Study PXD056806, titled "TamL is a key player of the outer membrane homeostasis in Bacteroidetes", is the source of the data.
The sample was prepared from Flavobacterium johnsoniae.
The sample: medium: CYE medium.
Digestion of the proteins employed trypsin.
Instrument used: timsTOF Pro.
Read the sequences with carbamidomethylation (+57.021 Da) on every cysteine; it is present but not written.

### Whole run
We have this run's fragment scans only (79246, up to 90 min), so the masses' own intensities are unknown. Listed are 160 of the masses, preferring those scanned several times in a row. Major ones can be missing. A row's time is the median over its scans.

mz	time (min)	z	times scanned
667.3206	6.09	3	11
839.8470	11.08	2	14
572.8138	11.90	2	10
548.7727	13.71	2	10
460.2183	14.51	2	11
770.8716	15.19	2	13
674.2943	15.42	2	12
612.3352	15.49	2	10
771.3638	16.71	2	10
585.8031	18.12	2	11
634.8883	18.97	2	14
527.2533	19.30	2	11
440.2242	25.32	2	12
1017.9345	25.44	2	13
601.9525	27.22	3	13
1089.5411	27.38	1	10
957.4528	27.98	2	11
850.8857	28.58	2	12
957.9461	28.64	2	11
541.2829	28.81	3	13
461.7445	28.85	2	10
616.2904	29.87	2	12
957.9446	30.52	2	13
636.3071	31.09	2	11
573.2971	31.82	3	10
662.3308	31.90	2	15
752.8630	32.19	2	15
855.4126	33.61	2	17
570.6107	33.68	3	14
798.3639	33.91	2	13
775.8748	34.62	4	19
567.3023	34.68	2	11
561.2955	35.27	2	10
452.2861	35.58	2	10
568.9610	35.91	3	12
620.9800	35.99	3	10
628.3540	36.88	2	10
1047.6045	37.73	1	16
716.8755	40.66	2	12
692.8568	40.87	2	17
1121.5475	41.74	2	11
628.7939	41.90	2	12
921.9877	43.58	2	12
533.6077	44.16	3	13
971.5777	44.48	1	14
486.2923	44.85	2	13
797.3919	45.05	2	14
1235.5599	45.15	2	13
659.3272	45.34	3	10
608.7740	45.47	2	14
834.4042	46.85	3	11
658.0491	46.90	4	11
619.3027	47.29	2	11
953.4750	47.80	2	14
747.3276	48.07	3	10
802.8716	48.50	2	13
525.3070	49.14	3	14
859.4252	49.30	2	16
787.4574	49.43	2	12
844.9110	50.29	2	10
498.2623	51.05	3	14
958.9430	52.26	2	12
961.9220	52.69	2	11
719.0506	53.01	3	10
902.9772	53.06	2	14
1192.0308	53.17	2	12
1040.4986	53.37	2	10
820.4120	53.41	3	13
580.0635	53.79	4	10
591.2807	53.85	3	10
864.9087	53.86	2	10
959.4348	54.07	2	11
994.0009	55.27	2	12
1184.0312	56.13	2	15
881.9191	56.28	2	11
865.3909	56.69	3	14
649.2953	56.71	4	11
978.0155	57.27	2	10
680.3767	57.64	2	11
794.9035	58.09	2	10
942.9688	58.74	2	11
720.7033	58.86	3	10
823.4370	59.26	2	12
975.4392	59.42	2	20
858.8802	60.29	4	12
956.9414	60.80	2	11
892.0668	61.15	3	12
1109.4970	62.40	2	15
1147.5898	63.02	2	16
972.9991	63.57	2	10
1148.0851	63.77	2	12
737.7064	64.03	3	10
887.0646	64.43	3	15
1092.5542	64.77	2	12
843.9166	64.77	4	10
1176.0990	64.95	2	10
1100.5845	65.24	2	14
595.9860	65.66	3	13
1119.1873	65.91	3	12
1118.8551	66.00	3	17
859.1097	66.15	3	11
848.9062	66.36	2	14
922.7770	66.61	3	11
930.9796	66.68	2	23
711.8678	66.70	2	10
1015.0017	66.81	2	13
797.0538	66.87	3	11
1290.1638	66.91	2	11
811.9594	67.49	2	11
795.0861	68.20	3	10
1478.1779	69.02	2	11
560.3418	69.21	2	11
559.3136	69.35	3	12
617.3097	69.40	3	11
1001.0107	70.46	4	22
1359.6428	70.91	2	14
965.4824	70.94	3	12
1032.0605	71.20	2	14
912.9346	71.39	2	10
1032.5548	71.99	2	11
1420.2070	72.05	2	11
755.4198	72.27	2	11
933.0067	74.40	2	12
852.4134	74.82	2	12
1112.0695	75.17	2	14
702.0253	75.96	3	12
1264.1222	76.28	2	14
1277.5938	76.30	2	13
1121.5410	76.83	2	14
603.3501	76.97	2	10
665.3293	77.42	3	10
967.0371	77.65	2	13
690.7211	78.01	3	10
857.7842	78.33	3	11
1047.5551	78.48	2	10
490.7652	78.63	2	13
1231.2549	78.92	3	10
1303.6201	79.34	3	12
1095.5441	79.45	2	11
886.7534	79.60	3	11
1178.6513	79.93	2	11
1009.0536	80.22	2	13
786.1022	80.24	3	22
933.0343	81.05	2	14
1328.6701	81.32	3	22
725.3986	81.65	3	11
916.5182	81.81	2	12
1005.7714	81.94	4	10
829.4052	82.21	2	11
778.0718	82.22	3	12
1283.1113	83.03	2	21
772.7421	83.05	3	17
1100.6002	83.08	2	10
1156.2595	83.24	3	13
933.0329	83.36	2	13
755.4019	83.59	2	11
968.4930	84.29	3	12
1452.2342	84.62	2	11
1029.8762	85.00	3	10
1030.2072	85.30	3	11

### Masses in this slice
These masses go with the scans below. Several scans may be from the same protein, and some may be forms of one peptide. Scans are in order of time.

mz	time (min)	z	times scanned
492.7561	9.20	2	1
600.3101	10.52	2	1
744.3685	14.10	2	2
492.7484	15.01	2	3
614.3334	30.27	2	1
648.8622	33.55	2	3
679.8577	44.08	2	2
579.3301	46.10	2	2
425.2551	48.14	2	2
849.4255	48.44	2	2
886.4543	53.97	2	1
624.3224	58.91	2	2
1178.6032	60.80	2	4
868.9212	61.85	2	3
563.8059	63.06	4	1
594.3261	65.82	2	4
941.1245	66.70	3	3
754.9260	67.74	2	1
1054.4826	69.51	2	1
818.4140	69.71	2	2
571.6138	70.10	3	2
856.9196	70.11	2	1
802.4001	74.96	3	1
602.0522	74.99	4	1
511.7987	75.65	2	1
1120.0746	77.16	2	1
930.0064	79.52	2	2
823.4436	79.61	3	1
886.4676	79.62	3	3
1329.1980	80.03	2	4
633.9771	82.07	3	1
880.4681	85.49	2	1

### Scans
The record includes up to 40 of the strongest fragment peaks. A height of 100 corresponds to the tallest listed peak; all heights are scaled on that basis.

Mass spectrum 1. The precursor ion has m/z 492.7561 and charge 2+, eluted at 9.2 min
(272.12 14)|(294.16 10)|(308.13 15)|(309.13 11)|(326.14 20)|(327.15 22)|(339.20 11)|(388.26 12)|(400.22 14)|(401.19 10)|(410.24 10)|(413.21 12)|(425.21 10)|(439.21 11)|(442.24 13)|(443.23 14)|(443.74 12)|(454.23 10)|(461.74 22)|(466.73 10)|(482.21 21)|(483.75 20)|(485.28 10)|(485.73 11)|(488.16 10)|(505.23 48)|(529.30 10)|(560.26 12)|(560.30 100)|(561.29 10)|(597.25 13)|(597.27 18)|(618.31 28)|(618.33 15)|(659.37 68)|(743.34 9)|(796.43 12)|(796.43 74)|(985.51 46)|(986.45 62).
Annotated peaks:
  388.26 y4
  560.30 y6
  659.37 y7
  796.43 y8
  442.24 y9(2+)
  425.21 b4
  597.27 b6
  308.13 b3-H2O
  483.75 precursor-H2O(2+)
  272.12 VGD internal
  294.16 HVG internal
Match: TSHVGDLAGK [99%]

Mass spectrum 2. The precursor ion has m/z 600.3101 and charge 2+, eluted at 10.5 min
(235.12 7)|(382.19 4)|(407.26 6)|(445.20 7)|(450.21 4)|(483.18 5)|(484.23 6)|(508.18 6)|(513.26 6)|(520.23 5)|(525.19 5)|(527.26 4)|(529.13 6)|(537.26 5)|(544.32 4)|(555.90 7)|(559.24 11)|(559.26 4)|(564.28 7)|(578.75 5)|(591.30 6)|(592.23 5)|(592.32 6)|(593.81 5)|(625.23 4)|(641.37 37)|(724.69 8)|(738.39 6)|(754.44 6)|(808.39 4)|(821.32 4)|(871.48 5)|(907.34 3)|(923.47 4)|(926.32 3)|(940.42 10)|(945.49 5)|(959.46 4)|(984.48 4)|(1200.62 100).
Annotated peaks:
  407.26 y3
  544.32 y4
  641.37 y5
  984.48 y8
  559.24 b5
  940.42 b8
  527.26 b9(2+)
  738.39 y6-H2O
  484.23 y8-NH3(2+)
  591.30 precursor-H2O(2+)
  382.19 PHF internal
Match: SKNNDPHFIK [99%]

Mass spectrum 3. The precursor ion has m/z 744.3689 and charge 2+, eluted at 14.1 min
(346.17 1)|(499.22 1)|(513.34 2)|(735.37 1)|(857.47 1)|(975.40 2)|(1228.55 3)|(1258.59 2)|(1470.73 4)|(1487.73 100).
Annotated peaks:
  513.34 y5
  857.47 y8
  1258.59 y12
  975.40 b9
  1228.55 b12
  499.22 b5-NH3
  735.37 precursor-H2O(2+)
  1487.73 precursor
Match: TKDGNDETNPGVLK [90%]

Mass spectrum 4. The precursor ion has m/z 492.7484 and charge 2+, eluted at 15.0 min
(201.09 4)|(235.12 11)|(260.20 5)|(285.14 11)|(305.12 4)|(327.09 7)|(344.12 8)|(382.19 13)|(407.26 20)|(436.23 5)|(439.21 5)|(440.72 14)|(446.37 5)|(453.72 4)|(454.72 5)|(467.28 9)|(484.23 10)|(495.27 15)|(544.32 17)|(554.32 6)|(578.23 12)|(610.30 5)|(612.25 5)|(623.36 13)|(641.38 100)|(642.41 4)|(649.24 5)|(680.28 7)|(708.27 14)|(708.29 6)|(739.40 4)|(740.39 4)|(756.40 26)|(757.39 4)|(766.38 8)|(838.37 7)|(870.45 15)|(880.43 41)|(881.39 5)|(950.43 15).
Relative to scan 2, the neutral mass is about 215.12 Da lighter. Shared peaks include scan 2's y3, y4 and y5. Shifted by that mass: that scan's b5 to 344.12 (b3 here).
Annotated peaks:
  260.20 y2
  407.26 y3
  544.32 y4
  641.38 y5
  756.40 y6
  870.45 y7
  344.12 b3
  578.23 b5
  838.37 b7
  327.09 b3-NH3
  708.27 b6-NH3
  484.23 precursor-NH3(2+)
  235.12 PH internal
  285.14 HF internal
  382.19 PHF internal
  495.27 PHFI internal
Match: NNDPHFIK [99%]

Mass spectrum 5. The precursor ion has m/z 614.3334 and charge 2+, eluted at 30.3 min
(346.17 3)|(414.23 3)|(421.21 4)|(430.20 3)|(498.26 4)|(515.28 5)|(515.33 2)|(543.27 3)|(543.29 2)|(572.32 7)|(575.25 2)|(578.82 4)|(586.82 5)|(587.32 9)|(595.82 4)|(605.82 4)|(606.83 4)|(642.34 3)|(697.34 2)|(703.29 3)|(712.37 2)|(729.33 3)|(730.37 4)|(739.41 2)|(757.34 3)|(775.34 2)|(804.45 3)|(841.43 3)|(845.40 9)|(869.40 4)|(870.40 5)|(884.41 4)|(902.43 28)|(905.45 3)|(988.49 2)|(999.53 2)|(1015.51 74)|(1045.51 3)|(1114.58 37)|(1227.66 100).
Annotated peaks:
  730.37 y5
  845.40 y6
  902.43 y7
  1015.51 y8
  1114.58 y9
  712.37 y5-H2O
  884.41 y7-H2O
  605.82 precursor-NH3(2+)
  1227.66 precursor
  414.23 LGDK internal
Match: IVLGDKEYYK [99%]

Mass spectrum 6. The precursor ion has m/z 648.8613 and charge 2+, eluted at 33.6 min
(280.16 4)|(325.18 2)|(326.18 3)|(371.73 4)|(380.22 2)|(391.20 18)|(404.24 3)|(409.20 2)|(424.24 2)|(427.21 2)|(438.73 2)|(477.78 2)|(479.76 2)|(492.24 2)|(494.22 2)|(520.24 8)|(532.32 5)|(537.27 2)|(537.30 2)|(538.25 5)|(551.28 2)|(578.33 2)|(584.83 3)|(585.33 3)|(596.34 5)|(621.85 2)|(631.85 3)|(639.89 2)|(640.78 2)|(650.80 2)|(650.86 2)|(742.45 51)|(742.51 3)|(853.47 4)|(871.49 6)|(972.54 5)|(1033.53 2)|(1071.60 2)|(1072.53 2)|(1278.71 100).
Annotated peaks:
  404.24 y4
  742.45 y7
  371.73 y7(2+)
  871.49 y8
  972.54 y9
  1071.60 y10
  584.83 y11(2+)
  853.47 y8-H2O
  409.20 b4-NH3
  537.27 b5-H2O
  538.25 b5-NH3
  1033.53 b10-H2O
  596.34 PLQTGV internal
Match: QPVTEPLQTGVK [99%]

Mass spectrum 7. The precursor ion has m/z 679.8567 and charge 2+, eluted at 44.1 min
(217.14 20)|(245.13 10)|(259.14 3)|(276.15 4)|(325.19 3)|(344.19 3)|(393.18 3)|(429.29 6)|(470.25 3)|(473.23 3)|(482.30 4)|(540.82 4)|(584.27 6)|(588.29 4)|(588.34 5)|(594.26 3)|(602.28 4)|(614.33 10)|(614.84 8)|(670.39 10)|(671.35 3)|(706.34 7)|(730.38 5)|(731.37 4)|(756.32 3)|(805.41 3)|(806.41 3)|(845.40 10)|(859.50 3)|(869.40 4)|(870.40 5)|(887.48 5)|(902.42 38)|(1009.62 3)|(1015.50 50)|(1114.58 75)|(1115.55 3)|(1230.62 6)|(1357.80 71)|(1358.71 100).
Against scan 5, this peptide measures about 131.05 Da heavier. The peaks in common include that scan's y5, y6, y7, y8 and y9.
Annotated peaks:
  473.23 y3
  602.28 y4
  730.38 y5
  845.40 y6
  902.42 y7
  1015.50 y8
  1114.58 y9
  614.33 y10(2+)
  245.13 b2
  344.19 b3
  584.27 y4-H2O
  217.14 a2
  671.35 precursor-NH3(2+)
Match: MIVLGDKEYYK [99%]

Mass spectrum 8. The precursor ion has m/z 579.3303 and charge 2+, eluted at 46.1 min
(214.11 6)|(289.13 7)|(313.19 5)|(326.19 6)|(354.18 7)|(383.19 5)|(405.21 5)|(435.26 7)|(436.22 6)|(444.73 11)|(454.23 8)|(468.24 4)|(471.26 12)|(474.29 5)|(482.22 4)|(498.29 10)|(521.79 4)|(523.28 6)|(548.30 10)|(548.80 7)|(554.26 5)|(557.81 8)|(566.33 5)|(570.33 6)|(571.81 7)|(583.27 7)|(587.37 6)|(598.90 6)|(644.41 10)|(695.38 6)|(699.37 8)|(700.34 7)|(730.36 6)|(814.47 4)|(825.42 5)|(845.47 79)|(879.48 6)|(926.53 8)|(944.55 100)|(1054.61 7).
Annotated peaks:
  474.29 y4
  587.37 y5
  845.47 y8
  944.55 y9
  313.19 b3
  926.53 y9-H2O
  383.19 b4-NH3
  570.33 precursor-H2O(2+)
Match: NVVSNGLVLDK [99%]

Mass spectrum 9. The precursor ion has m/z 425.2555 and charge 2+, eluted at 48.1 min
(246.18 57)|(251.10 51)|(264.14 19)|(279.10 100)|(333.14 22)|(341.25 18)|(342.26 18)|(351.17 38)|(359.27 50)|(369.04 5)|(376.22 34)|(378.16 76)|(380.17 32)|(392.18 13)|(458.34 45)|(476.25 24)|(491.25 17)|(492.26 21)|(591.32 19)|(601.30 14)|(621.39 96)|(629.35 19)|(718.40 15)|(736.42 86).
Annotated peaks:
  246.18 y2
  359.27 y3
  458.34 y4
  621.39 y5
  736.42 y6
  392.18 b3
  491.25 b4
  341.25 y3-H2O
  279.10 DY internal
  376.22 YVL internal
  378.16 DYV internal
Match: IDYVLVK [50%] / LDYVIVK [50%]
The sequence fits with Ile and with Leu.

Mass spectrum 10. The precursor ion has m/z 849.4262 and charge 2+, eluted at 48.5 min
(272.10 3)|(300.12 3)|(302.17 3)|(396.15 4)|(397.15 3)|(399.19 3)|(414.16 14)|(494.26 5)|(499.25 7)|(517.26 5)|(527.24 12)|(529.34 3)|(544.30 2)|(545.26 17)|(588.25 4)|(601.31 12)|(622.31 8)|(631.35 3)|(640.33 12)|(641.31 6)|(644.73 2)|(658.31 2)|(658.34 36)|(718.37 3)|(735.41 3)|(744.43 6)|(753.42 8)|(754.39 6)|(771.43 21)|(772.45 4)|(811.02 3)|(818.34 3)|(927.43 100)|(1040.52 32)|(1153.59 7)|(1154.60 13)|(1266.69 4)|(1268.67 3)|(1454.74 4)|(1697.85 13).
Annotated peaks:
  601.31 y6
  927.43 y9
  1040.52 y10
  1153.59 y11
  1266.69 y12
  545.26 b5
  658.34 b6
  771.43 b7
  414.16 b4-H2O
  527.24 b5-H2O
  640.33 b6-H2O
  641.31 b6-NH3
  753.42 b7-H2O
  754.39 b7-NH3
  517.26 a5
  1697.85 precursor
  302.17 STI internal
Match: NESTIIIPNDPTNGGR [90%]

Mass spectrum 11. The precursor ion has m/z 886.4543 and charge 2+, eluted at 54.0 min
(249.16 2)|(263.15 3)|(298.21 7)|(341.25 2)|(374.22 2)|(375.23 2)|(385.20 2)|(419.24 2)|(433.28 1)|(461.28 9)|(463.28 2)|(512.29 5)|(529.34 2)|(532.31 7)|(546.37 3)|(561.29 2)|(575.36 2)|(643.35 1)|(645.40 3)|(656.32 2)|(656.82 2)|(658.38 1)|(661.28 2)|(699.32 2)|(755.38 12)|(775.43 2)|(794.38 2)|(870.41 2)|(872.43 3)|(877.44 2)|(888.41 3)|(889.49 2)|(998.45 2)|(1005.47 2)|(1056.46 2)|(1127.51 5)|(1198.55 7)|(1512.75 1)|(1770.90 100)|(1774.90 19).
Annotated peaks:
  375.23 y3
  755.38 y6
  870.41 y7
  1127.51 y9
  1198.55 y10
  656.32 y11(2+)
  298.21 b3
  461.28 b4
  645.40 b6
  877.44 precursor-H2O(2+)
  656.82 y11(2+) 13C
Match: ALLYLAEQDENHISR [99%]

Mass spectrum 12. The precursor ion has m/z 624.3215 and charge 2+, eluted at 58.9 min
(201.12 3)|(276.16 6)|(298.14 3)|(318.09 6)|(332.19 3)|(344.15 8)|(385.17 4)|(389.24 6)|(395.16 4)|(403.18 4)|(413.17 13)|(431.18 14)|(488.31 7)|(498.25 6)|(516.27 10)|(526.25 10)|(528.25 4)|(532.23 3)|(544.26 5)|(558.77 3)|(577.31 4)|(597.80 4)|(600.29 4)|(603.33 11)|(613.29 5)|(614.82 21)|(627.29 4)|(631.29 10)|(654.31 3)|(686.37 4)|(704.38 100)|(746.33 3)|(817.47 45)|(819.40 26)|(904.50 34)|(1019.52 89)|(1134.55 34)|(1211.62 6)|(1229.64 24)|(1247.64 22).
Annotated peaks:
  276.16 y2
  389.24 y3
  488.31 y4
  603.33 y5
  704.38 y6
  817.47 y7
  904.50 y8
  1019.52 y9
  1134.55 y10
  344.15 b3
  431.18 b4
  544.26 b5
  686.37 y6-H2O
  558.77 y10-H2O(2+)
  413.17 b4-H2O
  526.25 b5-H2O
  627.29 b6-H2O
  201.12 a2
  516.27 a5
  1247.64 precursor
  318.09 DDS internal
Match: LDDSITDVIEK [99%]

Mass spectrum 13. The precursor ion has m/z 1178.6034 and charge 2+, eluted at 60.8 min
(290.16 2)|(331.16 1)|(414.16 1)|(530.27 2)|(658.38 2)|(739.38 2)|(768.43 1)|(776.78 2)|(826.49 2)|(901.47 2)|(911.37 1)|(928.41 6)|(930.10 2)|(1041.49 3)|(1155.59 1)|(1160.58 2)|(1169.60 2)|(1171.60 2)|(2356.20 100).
Annotated peaks:
  928.41 y9
  1041.49 y10
  530.27 b5
  658.38 b6
  901.47 b8
  911.37 y9-NH3
  1169.60 precursor-H2O(2+)
  2356.20 precursor
Match: SLSELKNESTIIIPNDPTN(+0.98)GGR [45%] / SLSELKNESTIIIPN(+0.98)DPTNGGR [10%]
Localization is not certain.

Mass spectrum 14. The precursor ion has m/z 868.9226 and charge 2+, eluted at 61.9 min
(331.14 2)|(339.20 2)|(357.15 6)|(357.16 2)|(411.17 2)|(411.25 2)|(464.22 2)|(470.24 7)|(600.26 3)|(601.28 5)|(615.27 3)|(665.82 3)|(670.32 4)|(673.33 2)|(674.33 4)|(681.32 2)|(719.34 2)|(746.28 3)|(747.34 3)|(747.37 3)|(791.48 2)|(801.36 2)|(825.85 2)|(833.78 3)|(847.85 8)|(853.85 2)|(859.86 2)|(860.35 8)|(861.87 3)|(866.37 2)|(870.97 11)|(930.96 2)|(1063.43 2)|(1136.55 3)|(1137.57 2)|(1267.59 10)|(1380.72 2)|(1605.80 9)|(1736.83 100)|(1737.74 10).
Annotated peaks:
  1136.55 y10
  1267.59 y11
  1605.80 y14
  357.15 b3
  470.24 b4
  601.28 b5
  801.36 b7
  1736.83 precursor
Match: MPQLMAEANNEVYVK [90%]

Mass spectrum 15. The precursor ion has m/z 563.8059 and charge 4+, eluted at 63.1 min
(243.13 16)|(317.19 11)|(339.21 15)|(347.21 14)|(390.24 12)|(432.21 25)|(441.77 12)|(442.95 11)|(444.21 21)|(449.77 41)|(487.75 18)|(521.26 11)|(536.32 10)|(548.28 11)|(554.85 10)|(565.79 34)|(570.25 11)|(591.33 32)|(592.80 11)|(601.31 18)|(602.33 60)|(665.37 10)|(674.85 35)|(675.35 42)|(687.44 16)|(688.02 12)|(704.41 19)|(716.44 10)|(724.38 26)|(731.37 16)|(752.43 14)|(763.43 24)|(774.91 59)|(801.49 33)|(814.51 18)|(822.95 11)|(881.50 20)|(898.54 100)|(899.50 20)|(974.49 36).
Annotated peaks:
  317.19 y3
  432.21 y4
  602.33 y6
  731.37 y7
  974.49 y9
  487.75 y9(2+)
  565.79 y11(2+)
  601.31 y12(2+)
  674.85 y13(2+)
  724.38 y14(2+)
  774.91 y15(2+)
  591.33 b5
  704.41 b6
  592.80 y12-NH3(2+)
  822.95 y16-NH3(2+)
  752.43 b14-H2O(2+)
  444.21 DKEA internal
  675.35 y13(2+) 13C
Match: KPDHLITVFAGVDKEAVDAAR [99%]

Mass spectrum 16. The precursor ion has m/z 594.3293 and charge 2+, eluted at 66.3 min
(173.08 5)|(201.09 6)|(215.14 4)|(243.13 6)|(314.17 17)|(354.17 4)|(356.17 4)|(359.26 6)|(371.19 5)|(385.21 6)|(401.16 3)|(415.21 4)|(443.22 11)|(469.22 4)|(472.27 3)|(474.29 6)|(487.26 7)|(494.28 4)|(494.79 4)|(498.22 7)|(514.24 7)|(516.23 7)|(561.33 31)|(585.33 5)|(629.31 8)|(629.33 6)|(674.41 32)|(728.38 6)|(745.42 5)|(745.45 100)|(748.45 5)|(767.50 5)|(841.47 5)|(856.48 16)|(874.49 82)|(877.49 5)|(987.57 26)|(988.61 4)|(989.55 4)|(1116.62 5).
Annotated peaks:
  359.26 y3
  474.29 y4
  561.33 y5
  674.41 y6
  745.45 y7
  874.49 y8
  987.57 y9
  494.28 y9(2+)
  1116.62 y10
  201.09 b2
  314.17 b3
  443.22 b4
  514.24 b5
  856.48 y8-H2O
  585.33 precursor-H2O(2+)
Match: AEIEAISDLVK [99%]

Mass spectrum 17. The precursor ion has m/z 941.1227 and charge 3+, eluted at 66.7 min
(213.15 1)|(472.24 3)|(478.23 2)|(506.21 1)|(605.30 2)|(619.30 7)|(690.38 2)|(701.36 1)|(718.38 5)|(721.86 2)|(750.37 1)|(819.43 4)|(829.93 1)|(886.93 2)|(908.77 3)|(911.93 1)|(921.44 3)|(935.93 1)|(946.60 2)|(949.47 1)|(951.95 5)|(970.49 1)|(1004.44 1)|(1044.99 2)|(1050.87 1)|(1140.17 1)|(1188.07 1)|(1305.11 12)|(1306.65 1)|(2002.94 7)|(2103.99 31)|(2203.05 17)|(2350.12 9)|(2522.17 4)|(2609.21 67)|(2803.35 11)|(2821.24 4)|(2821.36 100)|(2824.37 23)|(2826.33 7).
Annotated peaks:
  921.44 y9
  721.86 y14(2+)
  750.37 y15(2+)
  886.93 y18(2+)
  2002.94 y20
  2103.99 y21
  2203.05 y22
  2350.12 y23
  2522.17 y25
  2609.21 y26
  1305.11 y26(2+)
  472.24 b5
  619.30 b6
  718.38 b7
  819.43 b8
  690.38 a7
  2821.36 precursor
Match: VISGDFVTTEDGTGIVHTAPTFGADDAK [90%]

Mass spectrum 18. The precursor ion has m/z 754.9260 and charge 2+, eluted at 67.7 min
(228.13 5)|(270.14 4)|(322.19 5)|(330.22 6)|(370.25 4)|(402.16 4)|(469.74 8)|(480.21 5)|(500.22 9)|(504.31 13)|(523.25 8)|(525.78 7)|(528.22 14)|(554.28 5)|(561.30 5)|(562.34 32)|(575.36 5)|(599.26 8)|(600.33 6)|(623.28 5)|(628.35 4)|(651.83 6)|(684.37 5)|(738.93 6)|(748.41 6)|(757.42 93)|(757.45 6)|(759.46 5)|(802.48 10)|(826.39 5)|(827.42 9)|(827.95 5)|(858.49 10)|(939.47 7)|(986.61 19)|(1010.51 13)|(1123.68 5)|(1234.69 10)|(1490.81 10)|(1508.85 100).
Annotated peaks:
  757.45 y7
  858.49 y8
  525.78 b9(2+)
  561.30 b10(2+)
  1508.85 precursor
Match: KFFIDTANLAQIK [90%]

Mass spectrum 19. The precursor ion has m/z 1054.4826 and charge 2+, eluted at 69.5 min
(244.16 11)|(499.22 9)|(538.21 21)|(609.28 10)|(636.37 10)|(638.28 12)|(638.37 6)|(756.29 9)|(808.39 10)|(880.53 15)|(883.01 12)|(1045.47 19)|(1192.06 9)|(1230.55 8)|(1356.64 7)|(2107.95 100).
Annotated peaks:
  244.16 y2
  636.37 y5
  1356.64 y11
  538.21 b4
  1045.47 precursor-H2O(2+)
  2107.95 precursor
Match: MGYWVDMDDPYVTYKPK [90%]

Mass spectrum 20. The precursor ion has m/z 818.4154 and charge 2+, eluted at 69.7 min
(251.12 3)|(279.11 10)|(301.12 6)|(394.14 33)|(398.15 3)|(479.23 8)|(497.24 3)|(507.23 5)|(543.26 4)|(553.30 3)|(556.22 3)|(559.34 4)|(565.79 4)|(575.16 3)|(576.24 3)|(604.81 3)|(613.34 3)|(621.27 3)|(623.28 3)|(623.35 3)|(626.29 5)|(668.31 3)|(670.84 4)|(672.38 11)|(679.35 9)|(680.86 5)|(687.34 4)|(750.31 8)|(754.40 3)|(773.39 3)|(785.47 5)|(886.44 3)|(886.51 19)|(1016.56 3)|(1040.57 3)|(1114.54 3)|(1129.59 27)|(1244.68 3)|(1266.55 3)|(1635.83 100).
Annotated peaks:
  672.38 y5
  785.47 y6
  886.51 y7
  1129.59 y9
  679.35 y11(2+)
  279.11 b2
  394.14 b3
  507.23 b4
  621.27 b5
  750.31 b6
  613.34 y10-NH3(2+)
  670.84 y11-NH3(2+)
  251.12 a2
Match: MFDLNETINWKPK [99%]

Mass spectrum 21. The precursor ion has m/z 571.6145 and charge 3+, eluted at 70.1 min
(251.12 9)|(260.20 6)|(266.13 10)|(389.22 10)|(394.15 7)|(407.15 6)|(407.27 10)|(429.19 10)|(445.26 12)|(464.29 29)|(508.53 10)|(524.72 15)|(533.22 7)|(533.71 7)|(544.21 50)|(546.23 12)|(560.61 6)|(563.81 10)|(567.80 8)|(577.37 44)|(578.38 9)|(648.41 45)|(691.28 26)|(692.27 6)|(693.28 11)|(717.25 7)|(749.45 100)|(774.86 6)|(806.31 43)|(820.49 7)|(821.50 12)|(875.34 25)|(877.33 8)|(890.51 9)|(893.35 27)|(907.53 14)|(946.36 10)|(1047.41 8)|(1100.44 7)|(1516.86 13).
Annotated peaks:
  260.20 y2
  407.27 y3
  464.29 y4
  577.37 y5
  648.41 y6
  749.45 y7
  820.49 y8
  907.53 y9
  429.19 b3
  544.21 b4
  691.28 b5
  806.31 b6
  893.35 b7
  533.22 b9(2+)
  890.51 y9-NH3
  445.26 y9-H2O(2+)
  875.34 b7-H2O
  946.36 b8-H2O
  1047.41 b9-H2O
  774.86 b14-H2O(2+)
Match: HQYDFDSATAIGFLK [99%]

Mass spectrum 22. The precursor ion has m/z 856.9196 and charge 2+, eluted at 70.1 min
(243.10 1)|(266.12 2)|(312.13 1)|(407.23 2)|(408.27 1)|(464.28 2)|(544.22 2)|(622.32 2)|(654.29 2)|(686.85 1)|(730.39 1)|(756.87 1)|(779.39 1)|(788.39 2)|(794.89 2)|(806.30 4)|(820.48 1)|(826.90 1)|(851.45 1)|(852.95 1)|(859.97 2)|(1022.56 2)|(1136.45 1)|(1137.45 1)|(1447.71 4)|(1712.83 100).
The same neutral mass as scan 21, at another charge and at about the same time. Shared peaks include that scan's b4, b6, y4 and y8.
Annotated peaks:
  464.28 y4
  820.48 y8
  1022.56 y10
  1447.71 y13
  788.39 y14(2+)
  266.12 b2
  544.22 b4
  806.30 b6
  1136.45 b10
  779.39 y14-H2O(2+)
  1137.45 b10 13C
Match: HQYDFDSATAIGFLK [90%]

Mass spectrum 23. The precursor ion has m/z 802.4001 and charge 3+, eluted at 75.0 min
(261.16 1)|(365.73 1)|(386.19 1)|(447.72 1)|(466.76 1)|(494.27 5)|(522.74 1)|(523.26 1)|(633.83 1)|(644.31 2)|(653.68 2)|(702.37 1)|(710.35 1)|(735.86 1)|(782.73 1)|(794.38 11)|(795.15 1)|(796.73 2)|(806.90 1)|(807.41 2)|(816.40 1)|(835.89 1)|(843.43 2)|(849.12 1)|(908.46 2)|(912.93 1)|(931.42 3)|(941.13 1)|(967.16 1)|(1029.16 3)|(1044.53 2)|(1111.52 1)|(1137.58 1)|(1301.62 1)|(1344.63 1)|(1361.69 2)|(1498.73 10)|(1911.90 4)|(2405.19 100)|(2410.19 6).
Annotated peaks:
  494.27 y4
  794.38 y8
  1044.53 y10
  816.40 b7
  931.42 b8
  1361.69 b12
  1498.73 b13
  1911.90 b18
  1344.63 b12-NH3
  796.73 precursor-NH3(3+)
  2405.19 precursor
Match: RNSTDLEDVFLAHIGGADTFAR [90%]

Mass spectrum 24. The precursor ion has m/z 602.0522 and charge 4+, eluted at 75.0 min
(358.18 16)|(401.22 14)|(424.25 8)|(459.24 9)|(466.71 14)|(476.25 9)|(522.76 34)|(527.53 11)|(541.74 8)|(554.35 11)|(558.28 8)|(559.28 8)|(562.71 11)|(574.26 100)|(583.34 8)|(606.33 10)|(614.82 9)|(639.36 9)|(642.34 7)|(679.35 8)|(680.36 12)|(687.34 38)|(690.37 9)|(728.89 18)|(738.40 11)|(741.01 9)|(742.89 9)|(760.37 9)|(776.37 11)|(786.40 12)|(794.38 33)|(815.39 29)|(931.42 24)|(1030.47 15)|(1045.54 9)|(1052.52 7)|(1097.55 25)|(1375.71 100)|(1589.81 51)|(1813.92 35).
Annotated peaks:
  794.38 y8
  522.76 y10(2+)
  558.28 y11(2+)
  614.82 y12(2+)
  1375.71 y13
  1589.81 y15
  358.18 b3
  459.24 b4
  574.26 b5
  687.34 b6
  931.42 b8
  1030.47 b9
  476.25 y4-H2O
  776.37 y8-H2O
  1097.55 y11-H2O
  679.35 y13-H2O(2+)
  728.89 y14-H2O(2+)
  786.40 y15-H2O(2+)
  1813.92 y17-H2O
Match: RNSTDLEDVFLAHIGGADTFAR [99%]

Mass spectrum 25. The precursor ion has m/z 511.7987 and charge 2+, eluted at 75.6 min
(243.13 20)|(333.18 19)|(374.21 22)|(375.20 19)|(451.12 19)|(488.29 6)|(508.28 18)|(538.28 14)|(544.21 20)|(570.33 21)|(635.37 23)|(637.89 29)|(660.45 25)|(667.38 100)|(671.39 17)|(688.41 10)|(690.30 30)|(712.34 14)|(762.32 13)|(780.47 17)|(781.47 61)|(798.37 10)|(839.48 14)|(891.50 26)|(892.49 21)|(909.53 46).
Annotated peaks:
  570.33 y4
  667.38 y5
  780.47 y6
  243.13 b2
  891.50 y7-H2O
  892.49 y7-NH3
Match: LEIPYIFK [90%]

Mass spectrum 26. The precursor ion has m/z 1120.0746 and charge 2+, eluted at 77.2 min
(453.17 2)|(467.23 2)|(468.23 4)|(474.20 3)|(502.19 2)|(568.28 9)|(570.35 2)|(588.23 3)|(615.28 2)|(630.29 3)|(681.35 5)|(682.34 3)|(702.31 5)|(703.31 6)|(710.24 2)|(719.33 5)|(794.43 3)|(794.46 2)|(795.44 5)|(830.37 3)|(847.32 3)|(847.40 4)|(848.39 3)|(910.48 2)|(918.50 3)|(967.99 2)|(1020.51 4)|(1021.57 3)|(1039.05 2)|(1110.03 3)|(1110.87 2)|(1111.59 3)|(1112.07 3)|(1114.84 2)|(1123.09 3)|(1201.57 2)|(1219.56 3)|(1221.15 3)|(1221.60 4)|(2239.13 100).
Annotated peaks:
  467.23 y3
  568.28 y4
  681.35 y5
  794.43 y6
  1021.57 y8
  719.33 b7
  847.40 b8
  502.19 b5-NH3
  588.23 b6-H2O
  702.31 b7-NH3
  830.37 b8-NH3
  2239.13 precursor
Match: GFAENSLQGNSINLLLTEYR [90%]

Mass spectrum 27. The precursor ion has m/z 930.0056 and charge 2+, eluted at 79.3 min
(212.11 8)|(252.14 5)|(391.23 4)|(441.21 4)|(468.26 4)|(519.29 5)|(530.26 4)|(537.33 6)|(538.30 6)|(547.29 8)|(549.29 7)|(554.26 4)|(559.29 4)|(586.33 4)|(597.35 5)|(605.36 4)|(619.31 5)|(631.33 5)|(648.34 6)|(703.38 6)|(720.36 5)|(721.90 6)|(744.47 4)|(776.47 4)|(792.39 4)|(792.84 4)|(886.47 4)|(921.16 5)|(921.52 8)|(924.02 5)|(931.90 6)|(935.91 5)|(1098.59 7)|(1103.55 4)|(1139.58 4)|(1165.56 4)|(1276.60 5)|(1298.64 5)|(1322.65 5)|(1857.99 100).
Annotated peaks:
  468.26 y8(2+)
  1098.59 y9
  547.29 b5
  648.34 b6
  1298.64 b11
  597.35 y10-H2O(2+)
  530.26 b5-NH3
  519.29 a5
Match: IAAYQTLYTCLLTISK [90%]

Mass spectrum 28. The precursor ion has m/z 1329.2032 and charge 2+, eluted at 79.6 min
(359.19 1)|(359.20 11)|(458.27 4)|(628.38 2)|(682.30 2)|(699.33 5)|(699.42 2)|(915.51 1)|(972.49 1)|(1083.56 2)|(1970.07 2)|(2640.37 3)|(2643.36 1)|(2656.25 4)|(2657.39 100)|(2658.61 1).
Annotated peaks:
  359.20 y3
  458.27 y4
  628.38 y6
  699.42 y7
  699.33 b7
  1083.56 b11
  682.30 b7-NH3
  2657.39 precursor
Match: ALDDANVSIAIINNTFASQAGLVPSR [60%]

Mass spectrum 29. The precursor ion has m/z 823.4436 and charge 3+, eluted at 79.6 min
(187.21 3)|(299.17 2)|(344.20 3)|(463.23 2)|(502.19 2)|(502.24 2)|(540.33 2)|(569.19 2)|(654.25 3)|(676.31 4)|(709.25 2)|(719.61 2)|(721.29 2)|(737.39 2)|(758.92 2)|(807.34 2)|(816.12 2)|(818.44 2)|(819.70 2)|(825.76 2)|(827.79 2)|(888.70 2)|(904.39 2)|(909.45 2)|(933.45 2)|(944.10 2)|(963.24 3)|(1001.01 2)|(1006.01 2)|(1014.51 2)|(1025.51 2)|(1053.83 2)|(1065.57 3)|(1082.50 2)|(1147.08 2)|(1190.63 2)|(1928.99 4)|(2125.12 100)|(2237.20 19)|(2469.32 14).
Annotated peaks:
  1928.99 y17
  2125.12 y19
  344.20 b3
  540.33 b5
  1006.01 y18-NH3(2+)
Match: VMIPVLDDNQRAEIEAISDLVK [60%]

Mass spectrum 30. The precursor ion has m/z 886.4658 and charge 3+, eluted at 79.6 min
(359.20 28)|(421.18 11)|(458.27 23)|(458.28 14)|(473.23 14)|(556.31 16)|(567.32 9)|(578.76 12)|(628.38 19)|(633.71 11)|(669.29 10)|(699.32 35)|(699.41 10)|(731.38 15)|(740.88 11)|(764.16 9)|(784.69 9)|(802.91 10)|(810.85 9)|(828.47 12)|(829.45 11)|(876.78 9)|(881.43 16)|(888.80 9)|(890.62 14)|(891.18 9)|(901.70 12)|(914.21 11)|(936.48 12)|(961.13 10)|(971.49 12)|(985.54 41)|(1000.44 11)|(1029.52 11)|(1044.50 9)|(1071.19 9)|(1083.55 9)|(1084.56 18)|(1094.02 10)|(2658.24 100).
Annotated peaks:
  359.20 y3
  458.27 y4
  628.38 y6
  699.41 y7
  985.54 y10
  731.38 y14(2+)
  699.32 b7
  881.43 b9-H2O
Match: ALDDANVSIAIINNTFASQAGLVPSR [90%]

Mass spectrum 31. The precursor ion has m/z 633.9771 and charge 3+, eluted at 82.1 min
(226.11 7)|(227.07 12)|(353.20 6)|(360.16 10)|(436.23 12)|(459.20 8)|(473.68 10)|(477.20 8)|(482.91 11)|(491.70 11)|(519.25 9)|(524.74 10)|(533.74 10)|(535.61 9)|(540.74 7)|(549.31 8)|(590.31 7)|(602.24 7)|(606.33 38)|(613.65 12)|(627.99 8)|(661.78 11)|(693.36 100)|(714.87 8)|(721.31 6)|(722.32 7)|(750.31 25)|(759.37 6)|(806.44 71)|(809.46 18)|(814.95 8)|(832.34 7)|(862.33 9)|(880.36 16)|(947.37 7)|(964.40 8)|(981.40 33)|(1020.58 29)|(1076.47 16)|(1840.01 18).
Annotated peaks:
  436.23 y4
  549.31 y5
  606.33 y6
  693.36 y7
  806.44 y8
  1020.58 y10
  602.24 b5
  880.36 b7
  981.40 b8
  226.11 b2-H2O
  862.33 b7-H2O
  1076.47 b9-H2O
  627.99 precursor-H2O(3+)
Match: DKNEDFMTILSGIMGTK [99%]

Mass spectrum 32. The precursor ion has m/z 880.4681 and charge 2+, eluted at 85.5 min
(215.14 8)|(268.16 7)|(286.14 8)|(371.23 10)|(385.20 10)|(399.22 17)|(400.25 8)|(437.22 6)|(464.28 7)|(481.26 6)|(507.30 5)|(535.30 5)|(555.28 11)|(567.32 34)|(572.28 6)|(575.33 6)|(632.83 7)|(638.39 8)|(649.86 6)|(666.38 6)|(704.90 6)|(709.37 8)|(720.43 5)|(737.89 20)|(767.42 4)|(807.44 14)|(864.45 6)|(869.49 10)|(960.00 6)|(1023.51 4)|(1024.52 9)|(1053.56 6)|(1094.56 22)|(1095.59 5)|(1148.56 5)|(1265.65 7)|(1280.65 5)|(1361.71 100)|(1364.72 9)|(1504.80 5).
Annotated peaks:
  807.44 y6
  1023.51 y8
  1094.56 y9
  632.83 y11(2+)
  1361.71 y12
  737.89 y13(2+)
  286.14 b3
  399.22 b4
  567.32 b6
  666.38 b7
  638.39 a7
  268.16 PAV internal
  555.28 PAVASE internal
Match: GLDLPAVASEVLDFWK [90%]

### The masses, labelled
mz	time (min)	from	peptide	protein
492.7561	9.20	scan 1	TSHVGDLAGK	ileS
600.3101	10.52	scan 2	SKNNDPHFIK	Lipoprotein (A0A1M5VLB3)
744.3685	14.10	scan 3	TKDGNDETNPGVLK	1-acyl-sn-glycerol-3-phosphate acyltransferase (A0A1M5H237)
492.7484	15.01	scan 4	NNDPHFIK	Lipoprotein (A0A1M5VLB3)
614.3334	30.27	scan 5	IVLGDKEYYK	xylA
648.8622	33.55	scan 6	QPVTEPLQTGVK	atpA
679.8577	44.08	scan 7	MIVLGDKEYYK	xylA
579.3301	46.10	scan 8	NVVSNGLVLDK	ileS
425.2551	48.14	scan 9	IDYVLVK (I or L uncertain)	ileS
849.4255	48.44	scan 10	NESTIIIPNDPTNGGR	Lipoprotein (A0A1M5VLB3)
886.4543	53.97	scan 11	ALLYLAEQDENHISR	Transcriptional regulator, BadM/Rrf2 family (A0A1M5UD17)
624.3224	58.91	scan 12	LDDSITDVIEK	atpA
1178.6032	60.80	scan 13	SLSELKNESTIIIPNDPTN(+0.98)GGR (only a guess)	Lipoprotein (A0A1M5VLB3), if the peptide is right
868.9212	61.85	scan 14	MPQLMAEANNEVYVK	1-acyl-sn-glycerol-3-phosphate acyltransferase (A0A1M5H237)
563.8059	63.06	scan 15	KPDHLITVFAGVDKEAVDAAR	Putative bacilliredoxin, YphP/YqiW family (A0A1M5RDR2)
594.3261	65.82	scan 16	AEIEAISDLVK	ileS
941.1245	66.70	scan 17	VISGDFVTTEDGTGIVHTAPTFGADDAK	ileS
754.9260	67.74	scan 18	KFFIDTANLAQIK	tal
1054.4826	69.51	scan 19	MGYWVDMDDPYVTYKPK	ileS
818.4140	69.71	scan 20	MFDLNETINWKPK	ileS
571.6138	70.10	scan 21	HQYDFDSATAIGFLK	xylA
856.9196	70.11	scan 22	HQYDFDSATAIGFLK	xylA
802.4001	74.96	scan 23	RNSTDLEDVFLAHIGGADTFAR	xylA
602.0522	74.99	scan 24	RNSTDLEDVFLAHIGGADTFAR	xylA
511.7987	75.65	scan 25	LEIPYIFK	Uncharacterized protein (A5FMY6)
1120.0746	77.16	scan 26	GFAENSLQGNSINLLLTEYR	Uncharacterized protein (A5FMY6)
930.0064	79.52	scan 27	IAAYQTLYTCLLTISK	ileS
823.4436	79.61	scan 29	VMIPVLDDNQRAEIEAISDLVK (uncertain)	ileS, if the peptide is right
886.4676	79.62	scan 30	ALDDANVSIAIINNTFASQAGLVPSR	Lipoprotein (A0A1M5VLB3)
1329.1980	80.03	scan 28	ALDDANVSIAIINNTFASQAGLVPSR (uncertain)	Lipoprotein (A0A1M5VLB3), if the peptide is right
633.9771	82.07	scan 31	DKNEDFMTILSGIMGTK	1-acyl-sn-glycerol-3-phosphate acyltransferase (A0A1M5H237)
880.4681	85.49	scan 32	GLDLPAVASEVLDFWK	ileS

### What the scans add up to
- Scans 1, 8, 9, 16, 17, 19, 20, 27 and 32: 9 peptides of Isoleucine--tRNA ligase (ileS, A5FM29). These scans cover residues 10-25, 140-156, 255-261, 344-371, 403-412, 482-494, 668-678, 829-844 and 933-943 of its 1133 residues. Scan 29 may belong here too.
- Scans 2, 4, 10 and 30: 4 peptides of Lipoprotein (SAMN05444388_11834, A0A1M5VLB3). These scans cover residues 24-33, 128-143 and 189-214 of its 270 residues. Scans 13 and 28 may belong here too.
- Scans 3, 14 and 31: 3 peptides of 1-acyl-sn-glycerol-3-phosphate acyltransferase (SAMN05444388_101670, A0A1M5H237). These scans cover residues 185-198 and 235-266 of its 378 residues.
- Scans 5, 7, 21, 22, 23 and 24: 4 peptides of Xylose isomerase (xylA, A5FID3). These scans cover residues 1-11, 246-260 and 349-370 of its 441 residues.
- Scans 6 and 12: 2 peptides of ATP synthase subunit alpha (atpA, A5FL34). These scans cover residues 142-153 and 505-515 of its 525 residues.
- Scans 25 and 26: 2 peptides of Uncharacterized protein (Fjoh_0402, A5FMY6). These scans cover residues 304-311 and 470-489 of its 566 residues.